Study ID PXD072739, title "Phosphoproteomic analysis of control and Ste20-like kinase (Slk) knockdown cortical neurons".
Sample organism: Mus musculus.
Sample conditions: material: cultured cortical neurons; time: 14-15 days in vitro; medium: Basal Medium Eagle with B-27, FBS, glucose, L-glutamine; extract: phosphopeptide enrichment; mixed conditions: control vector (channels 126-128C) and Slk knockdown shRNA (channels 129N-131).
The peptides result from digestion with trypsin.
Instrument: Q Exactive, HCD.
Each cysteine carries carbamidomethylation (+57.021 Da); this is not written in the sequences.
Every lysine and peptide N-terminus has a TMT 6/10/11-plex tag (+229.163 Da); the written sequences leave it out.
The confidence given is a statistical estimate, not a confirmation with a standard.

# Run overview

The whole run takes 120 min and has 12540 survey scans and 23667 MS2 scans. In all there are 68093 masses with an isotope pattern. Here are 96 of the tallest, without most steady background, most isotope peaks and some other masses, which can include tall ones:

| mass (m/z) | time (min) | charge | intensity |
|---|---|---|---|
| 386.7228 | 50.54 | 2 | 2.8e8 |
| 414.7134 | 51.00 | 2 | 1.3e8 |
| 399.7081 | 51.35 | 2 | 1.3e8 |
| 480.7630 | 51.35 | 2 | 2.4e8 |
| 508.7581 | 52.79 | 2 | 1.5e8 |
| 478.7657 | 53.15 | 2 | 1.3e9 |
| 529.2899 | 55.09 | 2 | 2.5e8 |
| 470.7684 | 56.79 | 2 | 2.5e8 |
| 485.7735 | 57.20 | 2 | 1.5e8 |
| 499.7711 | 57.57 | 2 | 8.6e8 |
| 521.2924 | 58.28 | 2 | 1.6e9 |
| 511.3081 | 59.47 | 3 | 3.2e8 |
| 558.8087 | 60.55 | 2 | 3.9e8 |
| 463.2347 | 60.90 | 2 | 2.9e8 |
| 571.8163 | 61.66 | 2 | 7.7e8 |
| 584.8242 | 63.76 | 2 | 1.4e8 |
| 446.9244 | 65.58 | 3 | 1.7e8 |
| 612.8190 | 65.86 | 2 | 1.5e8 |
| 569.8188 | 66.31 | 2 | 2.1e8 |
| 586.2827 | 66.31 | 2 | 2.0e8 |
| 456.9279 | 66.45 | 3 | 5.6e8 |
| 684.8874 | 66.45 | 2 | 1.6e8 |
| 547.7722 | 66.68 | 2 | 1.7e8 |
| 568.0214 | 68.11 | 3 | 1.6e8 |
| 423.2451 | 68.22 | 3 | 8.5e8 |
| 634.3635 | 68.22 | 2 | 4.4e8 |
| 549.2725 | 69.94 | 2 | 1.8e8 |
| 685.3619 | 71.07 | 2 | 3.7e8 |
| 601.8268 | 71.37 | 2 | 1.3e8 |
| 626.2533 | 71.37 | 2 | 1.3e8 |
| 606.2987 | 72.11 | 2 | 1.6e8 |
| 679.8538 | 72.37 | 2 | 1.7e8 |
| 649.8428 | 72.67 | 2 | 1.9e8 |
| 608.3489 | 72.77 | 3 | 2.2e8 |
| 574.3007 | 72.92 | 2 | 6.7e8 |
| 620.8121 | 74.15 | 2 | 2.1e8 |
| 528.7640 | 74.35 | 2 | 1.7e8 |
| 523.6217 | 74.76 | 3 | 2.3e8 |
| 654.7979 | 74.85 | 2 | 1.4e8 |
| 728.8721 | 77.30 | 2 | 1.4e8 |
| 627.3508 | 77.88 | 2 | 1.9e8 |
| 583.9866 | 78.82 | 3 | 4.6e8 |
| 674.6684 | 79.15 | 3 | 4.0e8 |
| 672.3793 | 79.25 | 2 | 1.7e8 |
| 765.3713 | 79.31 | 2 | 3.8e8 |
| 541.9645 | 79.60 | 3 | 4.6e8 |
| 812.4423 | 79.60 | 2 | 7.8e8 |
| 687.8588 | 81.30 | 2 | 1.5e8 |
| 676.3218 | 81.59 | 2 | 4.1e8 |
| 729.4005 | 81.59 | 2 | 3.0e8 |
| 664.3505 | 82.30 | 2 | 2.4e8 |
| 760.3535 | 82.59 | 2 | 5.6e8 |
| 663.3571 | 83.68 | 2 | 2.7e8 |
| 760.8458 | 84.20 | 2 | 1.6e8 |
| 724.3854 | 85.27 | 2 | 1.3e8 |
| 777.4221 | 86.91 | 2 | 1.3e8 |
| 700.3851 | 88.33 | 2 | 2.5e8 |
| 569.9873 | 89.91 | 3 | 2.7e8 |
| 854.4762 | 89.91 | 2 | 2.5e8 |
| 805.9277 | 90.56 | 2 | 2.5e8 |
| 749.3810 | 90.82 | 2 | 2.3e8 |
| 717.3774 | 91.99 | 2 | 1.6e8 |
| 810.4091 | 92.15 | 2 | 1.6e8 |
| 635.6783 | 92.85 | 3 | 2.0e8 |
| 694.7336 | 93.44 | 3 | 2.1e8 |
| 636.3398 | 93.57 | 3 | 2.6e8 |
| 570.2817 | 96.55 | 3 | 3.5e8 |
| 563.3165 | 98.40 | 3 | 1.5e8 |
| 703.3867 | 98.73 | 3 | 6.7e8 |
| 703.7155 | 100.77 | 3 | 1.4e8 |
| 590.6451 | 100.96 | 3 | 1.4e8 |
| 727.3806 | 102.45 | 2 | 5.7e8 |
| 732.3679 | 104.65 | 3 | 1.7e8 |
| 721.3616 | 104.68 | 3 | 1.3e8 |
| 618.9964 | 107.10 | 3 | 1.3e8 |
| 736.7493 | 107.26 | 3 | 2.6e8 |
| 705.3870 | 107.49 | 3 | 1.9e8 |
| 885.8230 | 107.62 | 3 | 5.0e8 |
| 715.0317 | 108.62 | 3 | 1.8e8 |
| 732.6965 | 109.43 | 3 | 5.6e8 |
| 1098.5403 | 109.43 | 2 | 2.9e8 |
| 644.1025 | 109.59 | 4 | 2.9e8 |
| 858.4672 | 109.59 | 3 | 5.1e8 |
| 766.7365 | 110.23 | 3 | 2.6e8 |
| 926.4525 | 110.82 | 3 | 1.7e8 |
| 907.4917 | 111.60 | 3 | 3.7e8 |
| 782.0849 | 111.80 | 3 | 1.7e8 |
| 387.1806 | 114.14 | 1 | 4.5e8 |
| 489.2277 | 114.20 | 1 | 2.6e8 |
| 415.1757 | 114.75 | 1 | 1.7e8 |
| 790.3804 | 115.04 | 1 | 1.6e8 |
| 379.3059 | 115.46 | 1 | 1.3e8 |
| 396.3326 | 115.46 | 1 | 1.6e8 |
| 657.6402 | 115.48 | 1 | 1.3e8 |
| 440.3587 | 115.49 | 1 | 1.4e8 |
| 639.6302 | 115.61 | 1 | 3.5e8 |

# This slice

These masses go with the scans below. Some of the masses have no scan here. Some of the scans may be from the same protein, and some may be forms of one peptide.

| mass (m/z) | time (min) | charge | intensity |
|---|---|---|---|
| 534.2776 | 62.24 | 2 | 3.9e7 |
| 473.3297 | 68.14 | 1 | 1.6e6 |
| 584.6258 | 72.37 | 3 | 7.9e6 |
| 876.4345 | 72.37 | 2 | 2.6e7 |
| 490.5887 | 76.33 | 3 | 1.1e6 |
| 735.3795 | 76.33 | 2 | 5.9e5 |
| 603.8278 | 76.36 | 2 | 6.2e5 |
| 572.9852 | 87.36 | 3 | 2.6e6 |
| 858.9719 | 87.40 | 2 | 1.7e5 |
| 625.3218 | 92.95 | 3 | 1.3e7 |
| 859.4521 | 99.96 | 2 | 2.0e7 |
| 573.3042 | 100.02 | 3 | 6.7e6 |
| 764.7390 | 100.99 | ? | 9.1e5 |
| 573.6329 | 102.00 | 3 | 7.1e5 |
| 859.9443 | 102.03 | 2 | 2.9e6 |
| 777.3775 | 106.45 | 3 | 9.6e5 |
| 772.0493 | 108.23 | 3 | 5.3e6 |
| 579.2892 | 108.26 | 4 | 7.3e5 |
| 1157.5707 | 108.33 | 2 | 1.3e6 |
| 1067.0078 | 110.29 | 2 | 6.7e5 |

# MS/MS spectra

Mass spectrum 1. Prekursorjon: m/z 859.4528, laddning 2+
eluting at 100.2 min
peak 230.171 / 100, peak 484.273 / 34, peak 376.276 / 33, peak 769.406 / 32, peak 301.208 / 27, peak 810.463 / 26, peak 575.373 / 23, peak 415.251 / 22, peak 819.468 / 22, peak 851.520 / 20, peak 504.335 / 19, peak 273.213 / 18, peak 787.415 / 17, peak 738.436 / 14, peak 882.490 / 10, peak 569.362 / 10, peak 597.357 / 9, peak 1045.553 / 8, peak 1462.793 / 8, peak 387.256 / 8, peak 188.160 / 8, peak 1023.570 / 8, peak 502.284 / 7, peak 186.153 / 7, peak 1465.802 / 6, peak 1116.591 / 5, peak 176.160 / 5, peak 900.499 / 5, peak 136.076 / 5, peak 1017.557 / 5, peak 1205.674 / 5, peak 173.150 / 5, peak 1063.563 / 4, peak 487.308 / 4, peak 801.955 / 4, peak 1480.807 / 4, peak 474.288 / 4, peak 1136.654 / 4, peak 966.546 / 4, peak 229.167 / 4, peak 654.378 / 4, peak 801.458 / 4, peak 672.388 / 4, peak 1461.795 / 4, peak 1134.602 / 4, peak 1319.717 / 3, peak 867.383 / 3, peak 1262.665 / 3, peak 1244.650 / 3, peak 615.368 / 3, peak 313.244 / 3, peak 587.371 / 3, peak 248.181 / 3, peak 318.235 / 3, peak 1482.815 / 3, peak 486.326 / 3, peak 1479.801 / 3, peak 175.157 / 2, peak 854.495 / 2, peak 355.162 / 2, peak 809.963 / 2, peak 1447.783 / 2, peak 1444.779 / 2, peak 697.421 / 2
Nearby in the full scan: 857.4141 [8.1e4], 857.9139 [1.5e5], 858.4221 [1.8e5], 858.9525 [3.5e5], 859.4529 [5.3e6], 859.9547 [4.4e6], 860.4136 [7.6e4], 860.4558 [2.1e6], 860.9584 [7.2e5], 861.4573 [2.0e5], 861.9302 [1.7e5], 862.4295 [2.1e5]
Matched peaks: y1 = 376.276 | y2 = 504.335 | y3 = 575.373 | y4 = 738.436 | y5 = 851.520 | y6 = 966.546 | y7 = 1023.570 | y8 = 1136.654 | b1 = 301.208 | b2 = 415.251 | b6 = 867.383 | y2-H2O = 486.326 | y2-NH3 = 487.308 | y9-H3PO4 = 1205.674 | y10-H3PO4 = 1319.717 | b3-H3PO4 = 484.273 | b4-H3PO4 = 597.357 | b5-H3PO4 = 654.378 | b6-H3PO4 = 769.406 | b7-H3PO4 = 882.490 | b8-H3PO4 = 1045.553 | b9-H3PO4 = 1116.591 | b10-H3PO4 = 1244.650 | a1 = 273.213 | a2 = 387.256 | parent-H3PO4++ = 810.463 | immonium Y = 136.076 | tag ion = 230.171
Putative peptide: ANS(+79.97)LGDLYAQK
Estimated confidence: firm

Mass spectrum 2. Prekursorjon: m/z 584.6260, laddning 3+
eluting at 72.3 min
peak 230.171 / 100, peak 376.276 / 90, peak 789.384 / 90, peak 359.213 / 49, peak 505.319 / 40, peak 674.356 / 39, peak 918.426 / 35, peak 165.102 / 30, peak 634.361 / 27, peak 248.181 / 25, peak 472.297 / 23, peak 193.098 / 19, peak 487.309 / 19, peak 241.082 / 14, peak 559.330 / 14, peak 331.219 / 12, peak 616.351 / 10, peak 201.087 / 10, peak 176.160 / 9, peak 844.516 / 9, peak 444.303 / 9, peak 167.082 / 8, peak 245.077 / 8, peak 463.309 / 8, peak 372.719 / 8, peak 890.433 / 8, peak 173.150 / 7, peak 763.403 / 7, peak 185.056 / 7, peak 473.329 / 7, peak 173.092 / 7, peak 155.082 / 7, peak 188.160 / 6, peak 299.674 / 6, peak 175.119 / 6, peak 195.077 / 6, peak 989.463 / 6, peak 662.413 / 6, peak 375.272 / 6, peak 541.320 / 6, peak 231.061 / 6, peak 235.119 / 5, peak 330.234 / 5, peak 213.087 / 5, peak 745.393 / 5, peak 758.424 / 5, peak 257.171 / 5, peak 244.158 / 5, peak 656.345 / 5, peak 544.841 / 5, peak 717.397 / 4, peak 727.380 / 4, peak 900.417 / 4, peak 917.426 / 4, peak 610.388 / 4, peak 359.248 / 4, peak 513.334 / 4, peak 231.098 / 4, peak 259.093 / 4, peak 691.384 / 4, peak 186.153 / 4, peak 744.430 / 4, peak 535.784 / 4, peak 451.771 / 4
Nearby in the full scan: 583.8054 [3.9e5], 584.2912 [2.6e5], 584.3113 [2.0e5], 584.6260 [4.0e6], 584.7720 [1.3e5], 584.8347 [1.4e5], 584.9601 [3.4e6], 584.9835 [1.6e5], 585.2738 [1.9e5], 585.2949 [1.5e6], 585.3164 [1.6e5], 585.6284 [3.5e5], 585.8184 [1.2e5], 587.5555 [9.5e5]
Matched peaks: y1 = 376.276 | y2 = 505.319 | y3 = 634.361 | y4 = 763.403 | b1 = 359.213 | b2 = 472.297 | b3 = 559.330 | b4 = 674.356 | b5 = 789.384 | b6 = 918.426 | b7 = 989.463 | y1-NH3 = 359.248 | y2-H2O = 487.309 | y2-H2O++ = 244.158 | y3-H2O = 616.351 | y4-H2O = 745.393 | b3-H2O = 541.320 | b4-H2O = 656.345 | b6-H2O = 900.417 | a1 = 331.219 | a2 = 444.303 | a6 = 890.433 | int. EA-CO = 173.092 | int. EA = 201.087 | int. DD = 231.061 | int. EE-CO = 231.098 | int. EE-H2O = 241.082 | int. DE = 245.077 | int. EE = 259.093 | tag ion = 230.171
Putative peptide: EISDDEAEEEK
Estimated confidence: firm

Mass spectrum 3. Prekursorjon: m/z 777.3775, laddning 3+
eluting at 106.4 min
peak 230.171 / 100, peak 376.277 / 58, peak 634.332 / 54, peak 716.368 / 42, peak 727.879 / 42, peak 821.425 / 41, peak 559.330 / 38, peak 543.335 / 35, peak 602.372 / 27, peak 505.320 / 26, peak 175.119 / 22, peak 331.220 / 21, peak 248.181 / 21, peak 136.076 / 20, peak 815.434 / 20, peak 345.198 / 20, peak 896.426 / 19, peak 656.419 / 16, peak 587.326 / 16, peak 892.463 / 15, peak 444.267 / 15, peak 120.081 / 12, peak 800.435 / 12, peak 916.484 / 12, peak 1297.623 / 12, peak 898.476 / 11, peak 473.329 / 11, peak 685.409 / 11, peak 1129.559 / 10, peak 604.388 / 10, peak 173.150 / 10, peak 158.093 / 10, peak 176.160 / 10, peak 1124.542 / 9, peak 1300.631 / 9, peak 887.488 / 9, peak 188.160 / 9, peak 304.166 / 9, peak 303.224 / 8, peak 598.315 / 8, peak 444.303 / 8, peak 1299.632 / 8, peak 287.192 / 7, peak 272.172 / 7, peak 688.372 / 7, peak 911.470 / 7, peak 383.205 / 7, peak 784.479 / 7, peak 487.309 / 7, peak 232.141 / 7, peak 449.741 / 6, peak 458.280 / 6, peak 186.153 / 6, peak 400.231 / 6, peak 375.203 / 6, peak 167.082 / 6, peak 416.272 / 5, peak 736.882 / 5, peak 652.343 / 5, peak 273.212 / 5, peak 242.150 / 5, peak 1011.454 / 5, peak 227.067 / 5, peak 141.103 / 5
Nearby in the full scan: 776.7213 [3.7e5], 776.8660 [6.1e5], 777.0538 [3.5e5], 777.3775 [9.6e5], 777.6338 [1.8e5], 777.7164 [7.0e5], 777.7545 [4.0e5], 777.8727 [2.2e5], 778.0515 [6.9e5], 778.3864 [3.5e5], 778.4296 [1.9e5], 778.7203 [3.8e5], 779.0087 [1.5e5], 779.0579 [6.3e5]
Matched peaks: y1 = 376.277 | y2 = 505.320 | y3 = 602.372 | b1 = 345.198 | b2 = 458.280 | b3 = 587.326 | b4 = 716.368 | b5 = 815.434 | b6 = 916.484 | y2-H2O = 487.309 | y4-H3PO4 = 685.409 | y5-H3PO4 = 800.435 | b6-H2O = 898.476 | a3 = 559.330 | a4 = 688.372 | tag ion = 230.171
Putative peptide: DLEEVTM(+15.99)QLQDT(+79.97)PEK
Estimated confidence: good

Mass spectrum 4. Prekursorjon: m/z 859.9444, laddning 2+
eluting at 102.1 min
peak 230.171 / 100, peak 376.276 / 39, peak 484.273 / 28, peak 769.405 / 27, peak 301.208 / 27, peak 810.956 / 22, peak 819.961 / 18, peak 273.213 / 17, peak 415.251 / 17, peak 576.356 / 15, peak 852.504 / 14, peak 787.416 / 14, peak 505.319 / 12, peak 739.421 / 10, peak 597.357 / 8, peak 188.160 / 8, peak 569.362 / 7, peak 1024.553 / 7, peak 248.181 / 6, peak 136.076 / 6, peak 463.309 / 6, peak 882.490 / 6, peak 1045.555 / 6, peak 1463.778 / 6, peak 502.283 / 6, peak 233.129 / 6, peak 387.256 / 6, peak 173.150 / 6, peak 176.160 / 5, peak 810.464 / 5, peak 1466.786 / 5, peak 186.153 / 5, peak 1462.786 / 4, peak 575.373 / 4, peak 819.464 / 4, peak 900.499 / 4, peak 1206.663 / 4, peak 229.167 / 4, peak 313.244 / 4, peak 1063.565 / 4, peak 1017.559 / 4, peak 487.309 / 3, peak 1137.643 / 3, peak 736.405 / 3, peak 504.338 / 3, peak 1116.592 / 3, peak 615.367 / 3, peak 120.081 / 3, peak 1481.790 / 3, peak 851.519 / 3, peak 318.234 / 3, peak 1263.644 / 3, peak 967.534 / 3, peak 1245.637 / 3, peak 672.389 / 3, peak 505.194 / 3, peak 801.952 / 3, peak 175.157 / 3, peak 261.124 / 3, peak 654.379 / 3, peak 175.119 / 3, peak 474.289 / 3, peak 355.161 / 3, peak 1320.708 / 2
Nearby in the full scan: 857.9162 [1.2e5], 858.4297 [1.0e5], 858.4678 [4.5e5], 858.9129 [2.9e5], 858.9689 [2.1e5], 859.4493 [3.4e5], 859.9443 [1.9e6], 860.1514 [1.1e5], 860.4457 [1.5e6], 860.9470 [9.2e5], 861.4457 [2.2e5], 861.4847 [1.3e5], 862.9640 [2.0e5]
Against scan 1, this peptide measures about 0.98 Da heavier. The peaks in common include scan 1's b1, b2 and y1. Shifted by that mass: that scan's y2 to 505.319, y3 to 576.356.
Matched peaks: y1 = 376.276 | y2 = 505.319 | y3 = 576.356 | b1 = 301.208 | b2 = 415.251 | b3 = 502.283 | b4 = 615.367 | b5 = 672.389 | b6 = 787.416 | b7 = 900.499 | y2-H2O = 487.309 | b3-H2O = 484.273 | b4-H2O = 597.357 | b5-H2O = 654.379 | b6-H2O = 769.405 | b7-H2O = 882.490 | a1 = 273.213 | a2 = 387.256 | a3 = 474.289 | parent-H3PO4++ = 810.956 | immonium Y = 136.076 | tag ion = 230.171
Putative peptide: ANSLGDLY(+79.97)AQ(+0.98)K
Estimated confidence: good
Next best: ANS(+79.97)LGDLYAQK isolated at M+1 [speculative]

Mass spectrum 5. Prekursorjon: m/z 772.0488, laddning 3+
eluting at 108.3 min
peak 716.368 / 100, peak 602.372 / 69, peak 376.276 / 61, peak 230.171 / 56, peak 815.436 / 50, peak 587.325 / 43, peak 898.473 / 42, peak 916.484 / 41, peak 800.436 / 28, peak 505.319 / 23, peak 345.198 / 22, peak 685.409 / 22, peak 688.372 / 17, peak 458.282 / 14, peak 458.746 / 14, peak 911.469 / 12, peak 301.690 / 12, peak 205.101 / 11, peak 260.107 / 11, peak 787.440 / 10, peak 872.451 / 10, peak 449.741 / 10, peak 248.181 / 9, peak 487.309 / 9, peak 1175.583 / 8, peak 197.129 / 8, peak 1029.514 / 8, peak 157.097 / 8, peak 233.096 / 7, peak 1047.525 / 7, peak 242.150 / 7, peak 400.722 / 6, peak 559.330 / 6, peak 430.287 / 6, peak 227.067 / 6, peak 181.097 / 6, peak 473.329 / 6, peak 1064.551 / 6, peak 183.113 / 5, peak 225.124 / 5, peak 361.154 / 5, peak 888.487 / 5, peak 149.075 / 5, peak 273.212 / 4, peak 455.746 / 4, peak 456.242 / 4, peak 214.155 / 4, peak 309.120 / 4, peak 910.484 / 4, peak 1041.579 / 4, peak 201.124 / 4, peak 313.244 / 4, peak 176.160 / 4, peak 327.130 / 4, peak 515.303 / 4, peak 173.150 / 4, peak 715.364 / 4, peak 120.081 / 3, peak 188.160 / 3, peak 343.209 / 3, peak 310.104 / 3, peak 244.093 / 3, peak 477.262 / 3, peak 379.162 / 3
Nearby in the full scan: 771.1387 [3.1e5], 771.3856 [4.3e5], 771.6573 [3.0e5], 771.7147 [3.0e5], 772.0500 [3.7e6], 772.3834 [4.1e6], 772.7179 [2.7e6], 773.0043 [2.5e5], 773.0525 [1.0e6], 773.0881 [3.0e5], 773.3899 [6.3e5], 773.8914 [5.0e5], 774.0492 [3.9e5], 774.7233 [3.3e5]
Against scan 3, the neutral mass is about 15.99 Da lighter. The peaks in common include that scan's b2, b3, b4, b5, b6, y1, y2 and y3.
Matched peaks: y1 = 376.276 | y2 = 505.319 | y3 = 602.372 | y3++ = 301.690 | b1 = 345.198 | b2 = 458.282 | b3 = 587.325 | b4 = 716.368 | b5 = 815.436 | b6 = 916.484 | b7 = 1047.525 | b8 = 1175.583 | y2-H2O = 487.309 | y4-H3PO4 = 685.409 | y4-H3PO4++ = 343.209 | y5-H3PO4 = 800.436 | y5-H3PO4++ = 400.722 | y7-H3PO4 = 1041.579 | b6-H2O = 898.473 | b7-H2O = 1029.514 | a2 = 430.287 | a3 = 559.330 | a4 = 688.372 | a5 = 787.440 | a6 = 888.487 | int. VT-H2O = 183.113 | int. VT = 201.124 | int. TM-CO = 205.101 | int. QL-CO = 214.155 | int. TM = 233.096 | int. QL = 242.150 | int. QD = 244.093 | int. MQ = 260.107 | int. TMQ = 361.154 | tag ion = 230.171
Putative peptide: DLEEVTMQLQDT(+79.97)PEK
Estimated confidence: firm

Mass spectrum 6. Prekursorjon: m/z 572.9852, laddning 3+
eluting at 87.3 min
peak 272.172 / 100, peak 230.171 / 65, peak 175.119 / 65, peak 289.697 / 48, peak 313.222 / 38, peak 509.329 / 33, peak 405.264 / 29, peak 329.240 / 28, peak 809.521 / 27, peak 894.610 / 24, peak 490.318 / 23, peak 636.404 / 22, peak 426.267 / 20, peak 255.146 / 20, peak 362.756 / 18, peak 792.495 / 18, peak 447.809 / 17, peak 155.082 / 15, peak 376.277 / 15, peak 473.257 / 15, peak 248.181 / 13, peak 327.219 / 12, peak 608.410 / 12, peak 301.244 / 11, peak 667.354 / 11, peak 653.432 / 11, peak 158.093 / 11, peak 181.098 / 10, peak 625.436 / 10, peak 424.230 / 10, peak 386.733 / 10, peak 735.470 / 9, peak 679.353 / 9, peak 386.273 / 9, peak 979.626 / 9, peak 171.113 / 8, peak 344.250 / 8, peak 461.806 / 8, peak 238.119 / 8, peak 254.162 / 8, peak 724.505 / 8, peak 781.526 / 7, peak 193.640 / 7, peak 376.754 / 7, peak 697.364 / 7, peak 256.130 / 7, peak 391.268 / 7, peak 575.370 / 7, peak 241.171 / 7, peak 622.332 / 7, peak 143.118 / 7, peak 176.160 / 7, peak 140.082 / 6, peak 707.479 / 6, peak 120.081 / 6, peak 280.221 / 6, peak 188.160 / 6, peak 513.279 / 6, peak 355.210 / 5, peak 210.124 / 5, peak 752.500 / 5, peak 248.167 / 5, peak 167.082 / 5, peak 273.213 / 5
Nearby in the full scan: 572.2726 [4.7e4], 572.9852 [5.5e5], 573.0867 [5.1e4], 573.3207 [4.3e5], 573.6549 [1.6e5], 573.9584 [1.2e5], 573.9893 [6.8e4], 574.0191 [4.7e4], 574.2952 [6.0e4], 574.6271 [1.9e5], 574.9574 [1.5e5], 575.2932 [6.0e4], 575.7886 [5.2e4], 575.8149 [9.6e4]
Matched peaks: y1 = 175.119 | y2 = 272.172 | b1 = 386.273 | b1++ = 193.640 | b4 = 653.432 | b4++ = 327.219 | b5 = 752.500 | b5++ = 376.754 | b6 = 809.521 | b6++ = 405.264 | b7++ = 461.806 | b8 = 979.626 | b8++ = 490.318 | y1-NH3 = 158.093 | y2-H2O = 254.162 | y2-NH3 = 255.146 | y3-H3PO4 = 355.210 | y7-H3PO4 = 697.364 | b2-NH3 = 426.267 | b4-NH3 = 636.404 | b5-NH3 = 735.470 | b6-NH3 = 792.495 | a4 = 625.436 | a5 = 724.505 | a6 = 781.526 | int. GI-CO = 143.118 | int. GP = 155.082 | int. GI = 171.113 | int. GPT-H2O = 238.119 | int. GPT = 256.130 | tag ion = 230.171
Putative peptide: RGPLVGIGPTST(+79.97)PR
Estimated confidence: good

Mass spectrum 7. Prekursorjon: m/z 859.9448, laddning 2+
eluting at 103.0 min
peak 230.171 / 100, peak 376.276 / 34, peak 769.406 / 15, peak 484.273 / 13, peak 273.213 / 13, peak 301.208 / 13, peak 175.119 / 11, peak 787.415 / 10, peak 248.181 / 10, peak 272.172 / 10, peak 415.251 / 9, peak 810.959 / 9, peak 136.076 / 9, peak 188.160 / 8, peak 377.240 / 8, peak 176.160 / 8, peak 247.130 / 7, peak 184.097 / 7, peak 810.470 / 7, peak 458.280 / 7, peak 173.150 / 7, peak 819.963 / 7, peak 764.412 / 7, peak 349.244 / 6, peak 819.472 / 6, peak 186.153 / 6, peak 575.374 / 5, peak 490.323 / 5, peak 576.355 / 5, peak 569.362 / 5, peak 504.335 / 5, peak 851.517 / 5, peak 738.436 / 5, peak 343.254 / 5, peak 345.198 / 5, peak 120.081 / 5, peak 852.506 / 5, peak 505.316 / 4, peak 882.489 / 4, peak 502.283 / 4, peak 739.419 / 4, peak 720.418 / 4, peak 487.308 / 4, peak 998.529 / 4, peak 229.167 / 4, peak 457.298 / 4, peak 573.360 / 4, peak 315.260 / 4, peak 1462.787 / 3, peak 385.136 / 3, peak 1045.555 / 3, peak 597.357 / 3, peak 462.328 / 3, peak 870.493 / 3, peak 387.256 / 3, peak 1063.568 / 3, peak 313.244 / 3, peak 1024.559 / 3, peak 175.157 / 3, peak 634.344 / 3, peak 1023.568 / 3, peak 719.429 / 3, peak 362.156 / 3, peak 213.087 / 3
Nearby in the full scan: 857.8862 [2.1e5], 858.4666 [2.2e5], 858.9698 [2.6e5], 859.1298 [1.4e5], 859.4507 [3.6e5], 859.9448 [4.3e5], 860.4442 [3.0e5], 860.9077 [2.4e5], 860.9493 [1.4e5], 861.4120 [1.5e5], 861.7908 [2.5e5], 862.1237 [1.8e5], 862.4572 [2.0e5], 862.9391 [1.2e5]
Matched peaks: y1 = 376.276 | y2 = 504.335 | y3 = 575.374 | y4 = 738.436 | y5 = 851.517 | y7 = 1023.568 | b1 = 301.208 | b2 = 415.251 | y2-NH3 = 487.308 | b3-H3PO4 = 484.273 | b4-H3PO4 = 597.357 | b6-H3PO4 = 769.406 | b7-H3PO4 = 882.489 | b8-H3PO4 = 1045.555 | a1 = 273.213 | a2 = 387.256 | parent-H3PO4++ = 810.470 | immonium Y = 136.076 | tag ion = 230.171
Putative peptide: ANS(+79.97)LGDLYAQK isolated at M+1
Estimated confidence: fair

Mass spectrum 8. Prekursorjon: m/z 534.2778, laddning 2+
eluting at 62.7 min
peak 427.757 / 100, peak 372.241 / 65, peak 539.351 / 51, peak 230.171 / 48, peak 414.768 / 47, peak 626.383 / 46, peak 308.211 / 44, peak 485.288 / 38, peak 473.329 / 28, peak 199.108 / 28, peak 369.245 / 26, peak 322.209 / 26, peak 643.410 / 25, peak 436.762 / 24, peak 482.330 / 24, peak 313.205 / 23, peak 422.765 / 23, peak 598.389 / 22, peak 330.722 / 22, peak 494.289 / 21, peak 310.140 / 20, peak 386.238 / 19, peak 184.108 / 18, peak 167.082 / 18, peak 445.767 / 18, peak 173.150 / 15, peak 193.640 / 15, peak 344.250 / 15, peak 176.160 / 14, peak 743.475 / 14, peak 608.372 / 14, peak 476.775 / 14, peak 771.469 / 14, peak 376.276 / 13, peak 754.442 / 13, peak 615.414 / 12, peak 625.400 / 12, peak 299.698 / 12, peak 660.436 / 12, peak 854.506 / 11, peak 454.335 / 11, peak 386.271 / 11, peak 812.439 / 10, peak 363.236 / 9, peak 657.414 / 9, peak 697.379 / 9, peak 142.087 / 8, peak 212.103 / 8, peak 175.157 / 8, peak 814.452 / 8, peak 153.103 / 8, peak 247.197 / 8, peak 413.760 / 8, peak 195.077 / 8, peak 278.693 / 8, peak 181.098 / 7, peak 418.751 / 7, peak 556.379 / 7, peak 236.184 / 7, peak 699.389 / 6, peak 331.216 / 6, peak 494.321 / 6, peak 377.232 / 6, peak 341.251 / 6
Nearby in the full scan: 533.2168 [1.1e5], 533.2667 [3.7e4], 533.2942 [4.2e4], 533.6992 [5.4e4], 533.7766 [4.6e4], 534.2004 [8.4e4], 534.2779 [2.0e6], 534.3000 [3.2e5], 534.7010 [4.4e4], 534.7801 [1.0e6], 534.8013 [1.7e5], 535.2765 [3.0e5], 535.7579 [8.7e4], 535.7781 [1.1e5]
Matched peaks: b1 = 386.271 | b3 = 556.379 | b4 = 643.410 | b4++ = 322.209 | b5 = 771.469 | b5++ = 386.238 | y2-H3PO4 = 199.108 | b2-NH3 = 482.330 | b3-NH3 = 539.351 | b4-H2O = 625.400 | b4-NH3 = 626.383 | b4-H2O++ = 313.205 | b5-NH3 = 754.442 | b5-H2O++ = 377.232 | b6-H3PO4 = 854.506 | b6-H3PO4++ = 427.757 | a4 = 615.414 | a5 = 743.475 | parent-H3PO4++ = 485.288 | tag ion = 230.171
Putative peptide: RLGSQT(+79.97)P
Estimated confidence: good

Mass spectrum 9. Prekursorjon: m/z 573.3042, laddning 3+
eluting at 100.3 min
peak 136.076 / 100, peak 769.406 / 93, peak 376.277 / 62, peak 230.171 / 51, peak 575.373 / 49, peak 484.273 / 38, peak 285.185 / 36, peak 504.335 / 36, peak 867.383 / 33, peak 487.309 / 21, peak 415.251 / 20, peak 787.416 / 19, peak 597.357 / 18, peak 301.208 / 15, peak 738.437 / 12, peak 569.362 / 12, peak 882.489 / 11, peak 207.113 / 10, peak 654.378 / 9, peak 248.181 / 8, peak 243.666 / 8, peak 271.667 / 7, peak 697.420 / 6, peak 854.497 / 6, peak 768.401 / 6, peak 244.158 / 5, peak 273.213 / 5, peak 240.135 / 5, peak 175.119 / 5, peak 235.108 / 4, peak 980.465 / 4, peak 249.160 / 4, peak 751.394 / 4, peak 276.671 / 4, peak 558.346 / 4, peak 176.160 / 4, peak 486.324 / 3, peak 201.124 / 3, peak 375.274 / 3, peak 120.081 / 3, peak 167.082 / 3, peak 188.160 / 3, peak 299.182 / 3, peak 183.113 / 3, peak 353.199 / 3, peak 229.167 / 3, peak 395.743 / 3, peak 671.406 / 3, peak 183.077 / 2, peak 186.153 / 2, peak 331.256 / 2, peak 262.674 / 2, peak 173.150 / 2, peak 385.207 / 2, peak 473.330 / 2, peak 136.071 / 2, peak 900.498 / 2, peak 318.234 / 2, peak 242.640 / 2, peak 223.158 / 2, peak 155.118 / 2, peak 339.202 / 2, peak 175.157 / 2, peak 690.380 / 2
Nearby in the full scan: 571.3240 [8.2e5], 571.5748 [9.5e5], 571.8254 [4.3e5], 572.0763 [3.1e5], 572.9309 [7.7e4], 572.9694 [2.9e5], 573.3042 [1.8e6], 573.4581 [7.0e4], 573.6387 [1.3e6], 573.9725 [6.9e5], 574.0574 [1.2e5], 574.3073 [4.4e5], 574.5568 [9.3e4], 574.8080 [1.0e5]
The same neutral mass as scan 1, at another charge and at about the same time. The peaks in common include scan 1's b1, b2, b6, y1, y2, y3 and y4.
Matched peaks: y1 = 376.277 | y2 = 504.335 | y3 = 575.373 | y4 = 738.437 | b1 = 301.208 | b2 = 415.251 | b6 = 867.383 | b7 = 980.465 | y2-H2O = 486.324 | y2-NH3 = 487.309 | y2-NH3++ = 244.158 | y3-NH3 = 558.346 | b3-H3PO4 = 484.273 | b4-H3PO4 = 597.357 | b5-H3PO4 = 654.378 | b6-H3PO4 = 769.406 | b7-H3PO4 = 882.489 | a1 = 273.213 | int. YA-CO = 207.113 | int. YA = 235.108 | immonium Y = 136.076 | tag ion = 230.171
Putative peptide: ANS(+79.97)LGDLYAQK
Estimated confidence: firm

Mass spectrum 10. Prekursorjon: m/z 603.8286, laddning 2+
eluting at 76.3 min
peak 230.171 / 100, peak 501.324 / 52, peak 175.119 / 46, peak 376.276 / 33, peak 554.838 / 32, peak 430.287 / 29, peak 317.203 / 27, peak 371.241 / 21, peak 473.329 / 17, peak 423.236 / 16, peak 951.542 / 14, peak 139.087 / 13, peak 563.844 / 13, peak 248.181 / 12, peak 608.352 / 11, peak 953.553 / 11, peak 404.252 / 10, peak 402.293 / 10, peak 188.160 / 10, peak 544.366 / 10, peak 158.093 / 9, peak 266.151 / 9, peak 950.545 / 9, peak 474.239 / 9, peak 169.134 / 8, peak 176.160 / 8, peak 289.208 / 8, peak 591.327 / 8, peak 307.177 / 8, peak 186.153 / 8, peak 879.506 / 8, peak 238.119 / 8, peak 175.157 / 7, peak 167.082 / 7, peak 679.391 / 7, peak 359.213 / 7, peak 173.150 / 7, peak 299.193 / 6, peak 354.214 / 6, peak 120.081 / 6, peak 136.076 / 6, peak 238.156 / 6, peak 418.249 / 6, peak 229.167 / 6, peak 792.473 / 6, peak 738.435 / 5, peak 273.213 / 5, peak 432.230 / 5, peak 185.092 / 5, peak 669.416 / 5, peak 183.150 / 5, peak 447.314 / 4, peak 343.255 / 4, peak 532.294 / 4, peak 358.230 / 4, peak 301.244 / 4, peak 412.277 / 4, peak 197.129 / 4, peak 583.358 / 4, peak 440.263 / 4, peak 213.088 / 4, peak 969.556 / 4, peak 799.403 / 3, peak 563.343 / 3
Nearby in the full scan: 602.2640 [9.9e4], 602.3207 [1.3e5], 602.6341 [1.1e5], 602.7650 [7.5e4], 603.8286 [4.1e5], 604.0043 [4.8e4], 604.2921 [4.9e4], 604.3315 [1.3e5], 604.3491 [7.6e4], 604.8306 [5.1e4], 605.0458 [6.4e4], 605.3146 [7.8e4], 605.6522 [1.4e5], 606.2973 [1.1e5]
Matched peaks: y1 = 175.119 | y3 = 371.241 | b1 = 317.203 | b2 = 430.287 | b3 = 501.324 | b5 = 669.416 | y1-NH3 = 158.093 | y3-NH3 = 354.214 | y4-H3PO4 = 440.263 | y6-H3PO4 = 608.352 | y7-H3PO4 = 679.391 | y8-H3PO4 = 792.473 | b2-H2O = 412.277 | b6-H3PO4 = 738.435 | a1 = 289.208 | a2 = 402.293 | a3 = 473.329 | parent-H3PO4++ = 554.838 | tag ion = 230.171
Putative peptide: SLAPAS(+79.97)PVR
Estimated confidence: firm

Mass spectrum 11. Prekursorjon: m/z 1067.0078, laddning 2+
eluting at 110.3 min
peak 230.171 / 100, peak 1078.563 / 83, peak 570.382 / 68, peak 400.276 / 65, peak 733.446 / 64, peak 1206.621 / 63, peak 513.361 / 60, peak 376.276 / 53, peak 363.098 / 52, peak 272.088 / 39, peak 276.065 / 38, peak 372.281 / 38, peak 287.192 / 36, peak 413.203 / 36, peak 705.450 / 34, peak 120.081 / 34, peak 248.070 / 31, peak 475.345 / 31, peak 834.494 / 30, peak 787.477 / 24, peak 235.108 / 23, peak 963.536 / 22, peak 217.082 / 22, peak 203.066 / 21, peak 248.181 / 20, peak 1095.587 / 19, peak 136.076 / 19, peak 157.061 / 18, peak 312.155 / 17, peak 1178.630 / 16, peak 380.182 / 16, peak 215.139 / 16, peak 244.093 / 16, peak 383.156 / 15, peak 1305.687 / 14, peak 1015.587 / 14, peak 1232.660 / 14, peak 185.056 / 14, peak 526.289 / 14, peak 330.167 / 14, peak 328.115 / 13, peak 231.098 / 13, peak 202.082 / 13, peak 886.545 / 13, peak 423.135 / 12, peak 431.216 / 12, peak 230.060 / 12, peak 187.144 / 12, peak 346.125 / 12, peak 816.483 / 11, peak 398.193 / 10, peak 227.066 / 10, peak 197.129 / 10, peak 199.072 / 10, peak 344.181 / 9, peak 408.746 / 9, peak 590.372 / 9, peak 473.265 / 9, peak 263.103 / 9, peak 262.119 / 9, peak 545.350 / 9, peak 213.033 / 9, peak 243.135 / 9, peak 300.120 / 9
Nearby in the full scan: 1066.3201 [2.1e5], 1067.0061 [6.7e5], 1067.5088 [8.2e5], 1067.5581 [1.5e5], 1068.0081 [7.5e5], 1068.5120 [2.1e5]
Matched peaks: b1 = 287.192 | b2 = 400.276 | b3 = 513.361 | b4 = 570.382 | b5 = 733.446 | b6 = 834.494 | b7 = 963.536 | b8 = 1078.563 | b9 = 1206.621 | b10 = 1305.687 | y2-H2O = 202.082 | y2-NH3 = 203.066 | b6-H2O = 816.483 | a2 = 372.281 | a5 = 705.450 | a9 = 1178.630 | int. SC-H2O = 230.060 | int. TE = 231.098 | int. DF-CO = 235.108 | int. DQ = 244.093 | int. SC = 248.070 | int. FN = 262.119 | int. DF = 263.103 | int. CD = 276.065 | int. TED-H2O = 328.115 | int. TED = 346.125 | int. SCD = 363.098 | int. CDF = 423.135 | immonium F = 120.081 | immonium Y = 136.076 | tag ion = 230.171
Putative peptide: GILGYTEDQVVSCDFNS
Estimated confidence: firm

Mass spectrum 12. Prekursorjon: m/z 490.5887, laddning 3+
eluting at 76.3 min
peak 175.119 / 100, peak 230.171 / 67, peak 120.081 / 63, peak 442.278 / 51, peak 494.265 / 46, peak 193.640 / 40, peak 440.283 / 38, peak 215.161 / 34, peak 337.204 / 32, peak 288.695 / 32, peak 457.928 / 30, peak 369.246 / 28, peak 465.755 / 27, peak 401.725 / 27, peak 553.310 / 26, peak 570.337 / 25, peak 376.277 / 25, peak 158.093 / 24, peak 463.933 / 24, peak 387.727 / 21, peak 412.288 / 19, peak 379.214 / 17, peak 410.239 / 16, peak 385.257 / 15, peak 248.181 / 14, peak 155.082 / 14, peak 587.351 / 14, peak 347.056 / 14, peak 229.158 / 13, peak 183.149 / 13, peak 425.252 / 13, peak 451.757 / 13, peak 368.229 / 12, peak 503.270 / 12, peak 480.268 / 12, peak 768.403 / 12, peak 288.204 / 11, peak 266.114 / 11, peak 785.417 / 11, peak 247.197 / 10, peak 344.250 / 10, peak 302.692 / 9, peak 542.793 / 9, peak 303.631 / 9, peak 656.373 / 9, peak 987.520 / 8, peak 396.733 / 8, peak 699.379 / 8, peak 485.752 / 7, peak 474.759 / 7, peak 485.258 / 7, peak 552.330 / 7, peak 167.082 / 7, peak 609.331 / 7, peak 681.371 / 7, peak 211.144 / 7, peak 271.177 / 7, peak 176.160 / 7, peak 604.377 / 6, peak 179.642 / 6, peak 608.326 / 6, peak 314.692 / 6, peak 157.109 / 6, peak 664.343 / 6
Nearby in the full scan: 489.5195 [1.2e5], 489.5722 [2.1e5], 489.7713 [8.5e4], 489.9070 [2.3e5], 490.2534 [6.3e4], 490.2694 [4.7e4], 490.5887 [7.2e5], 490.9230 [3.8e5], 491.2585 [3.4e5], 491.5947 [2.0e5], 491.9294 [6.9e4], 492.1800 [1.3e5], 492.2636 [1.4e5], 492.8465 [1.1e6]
Matched peaks: y1 = 175.119 | y2 = 288.204 | y3 = 385.257 | y4 = 442.278 | y5 = 570.337 | y6 = 699.379 | b1++ = 193.640 | b2++ = 229.158 | b3 = 604.377 | b3++ = 302.692 | y1-H2O = 157.109 | y1-NH3 = 158.093 | y2-NH3 = 271.177 | y3-NH3 = 368.229 | y4-NH3 = 425.252 | y5-NH3 = 553.310 | y6-H2O = 681.371 | y7-H3PO4 = 768.403 | b2-NH3 = 440.283 | b3-NH3 = 587.351 | b4-H3PO4++ = 337.204 | b5-H3PO4++ = 401.725 | b6-H3PO4++ = 465.755 | b7-H3PO4 = 987.520 | b7-H3PO4++ = 494.265 | b8-H3PO4++ = 542.793 | parent-H3PO4+++ = 457.928 | int. GP = 155.082 | int. PL-CO = 183.149 | int. PL = 211.144 | immonium F = 120.081 | tag ion = 230.171
Putative peptide: RAFS(+79.97)EQGPLR
Estimated confidence: firm

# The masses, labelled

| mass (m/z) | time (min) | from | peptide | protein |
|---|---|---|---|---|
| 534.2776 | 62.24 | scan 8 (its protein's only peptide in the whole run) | RLGSQT(+79.97)P | Apbb1 (rests on one peptide) |
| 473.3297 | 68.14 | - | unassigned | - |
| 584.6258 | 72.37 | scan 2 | EISDDEAEEEK | Hsp90ab1 |
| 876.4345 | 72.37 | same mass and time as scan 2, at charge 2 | EISDDEAEEEK | Hsp90ab1 |
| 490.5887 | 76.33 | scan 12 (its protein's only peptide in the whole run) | RAFS(+79.97)EQGPLR | Fnip1 (rests on one peptide) |
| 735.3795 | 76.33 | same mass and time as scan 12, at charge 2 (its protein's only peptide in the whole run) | RAFS(+79.97)EQGPLR | Fnip1 (rests on one peptide) |
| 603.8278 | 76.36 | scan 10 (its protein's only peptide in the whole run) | SLAPAS(+79.97)PVR | Tprn (rests on one peptide) |
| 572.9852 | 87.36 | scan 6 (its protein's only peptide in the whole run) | RGPLVGIGPTST(+79.97)PR | Nup133 (rests on one peptide) |
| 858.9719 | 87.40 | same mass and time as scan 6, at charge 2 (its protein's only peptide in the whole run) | RGPLVGIGPTST(+79.97)PR | Nup133 (rests on one peptide) |
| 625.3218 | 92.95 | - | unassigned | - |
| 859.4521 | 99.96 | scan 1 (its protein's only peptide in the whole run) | ANS(+79.97)LGDLYAQK | Tiam1 (rests on one peptide) |
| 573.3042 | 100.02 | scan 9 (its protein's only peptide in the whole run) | ANS(+79.97)LGDLYAQK | Tiam1 (rests on one peptide) |
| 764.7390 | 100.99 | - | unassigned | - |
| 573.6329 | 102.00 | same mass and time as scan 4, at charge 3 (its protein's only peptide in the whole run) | ANSLGDLY(+79.97)AQ(+0.98)K (modification uncertain) | Tiam1 (rests on one peptide) |
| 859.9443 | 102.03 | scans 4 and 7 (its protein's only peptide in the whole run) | ANSLGDLY(+79.97)AQ(+0.98)K (modification uncertain) | Tiam1 (rests on one peptide) |
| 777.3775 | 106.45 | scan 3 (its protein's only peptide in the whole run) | DLEEVTM(+15.99)QLQDT(+79.97)PEK | Gabbr2 (rests on one peptide) |
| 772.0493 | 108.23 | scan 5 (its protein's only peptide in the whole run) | DLEEVTMQLQDT(+79.97)PEK | Gabbr2 (rests on one peptide) |
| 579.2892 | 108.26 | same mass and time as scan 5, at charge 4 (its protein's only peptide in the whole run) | DLEEVTMQLQDT(+79.97)PEK | Gabbr2 (rests on one peptide) |
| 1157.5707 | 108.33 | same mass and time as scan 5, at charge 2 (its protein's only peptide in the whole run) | DLEEVTMQLQDT(+79.97)PEK | Gabbr2 (rests on one peptide) |
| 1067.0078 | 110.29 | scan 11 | GILGYTEDQVVSCDFNS | Gapdh |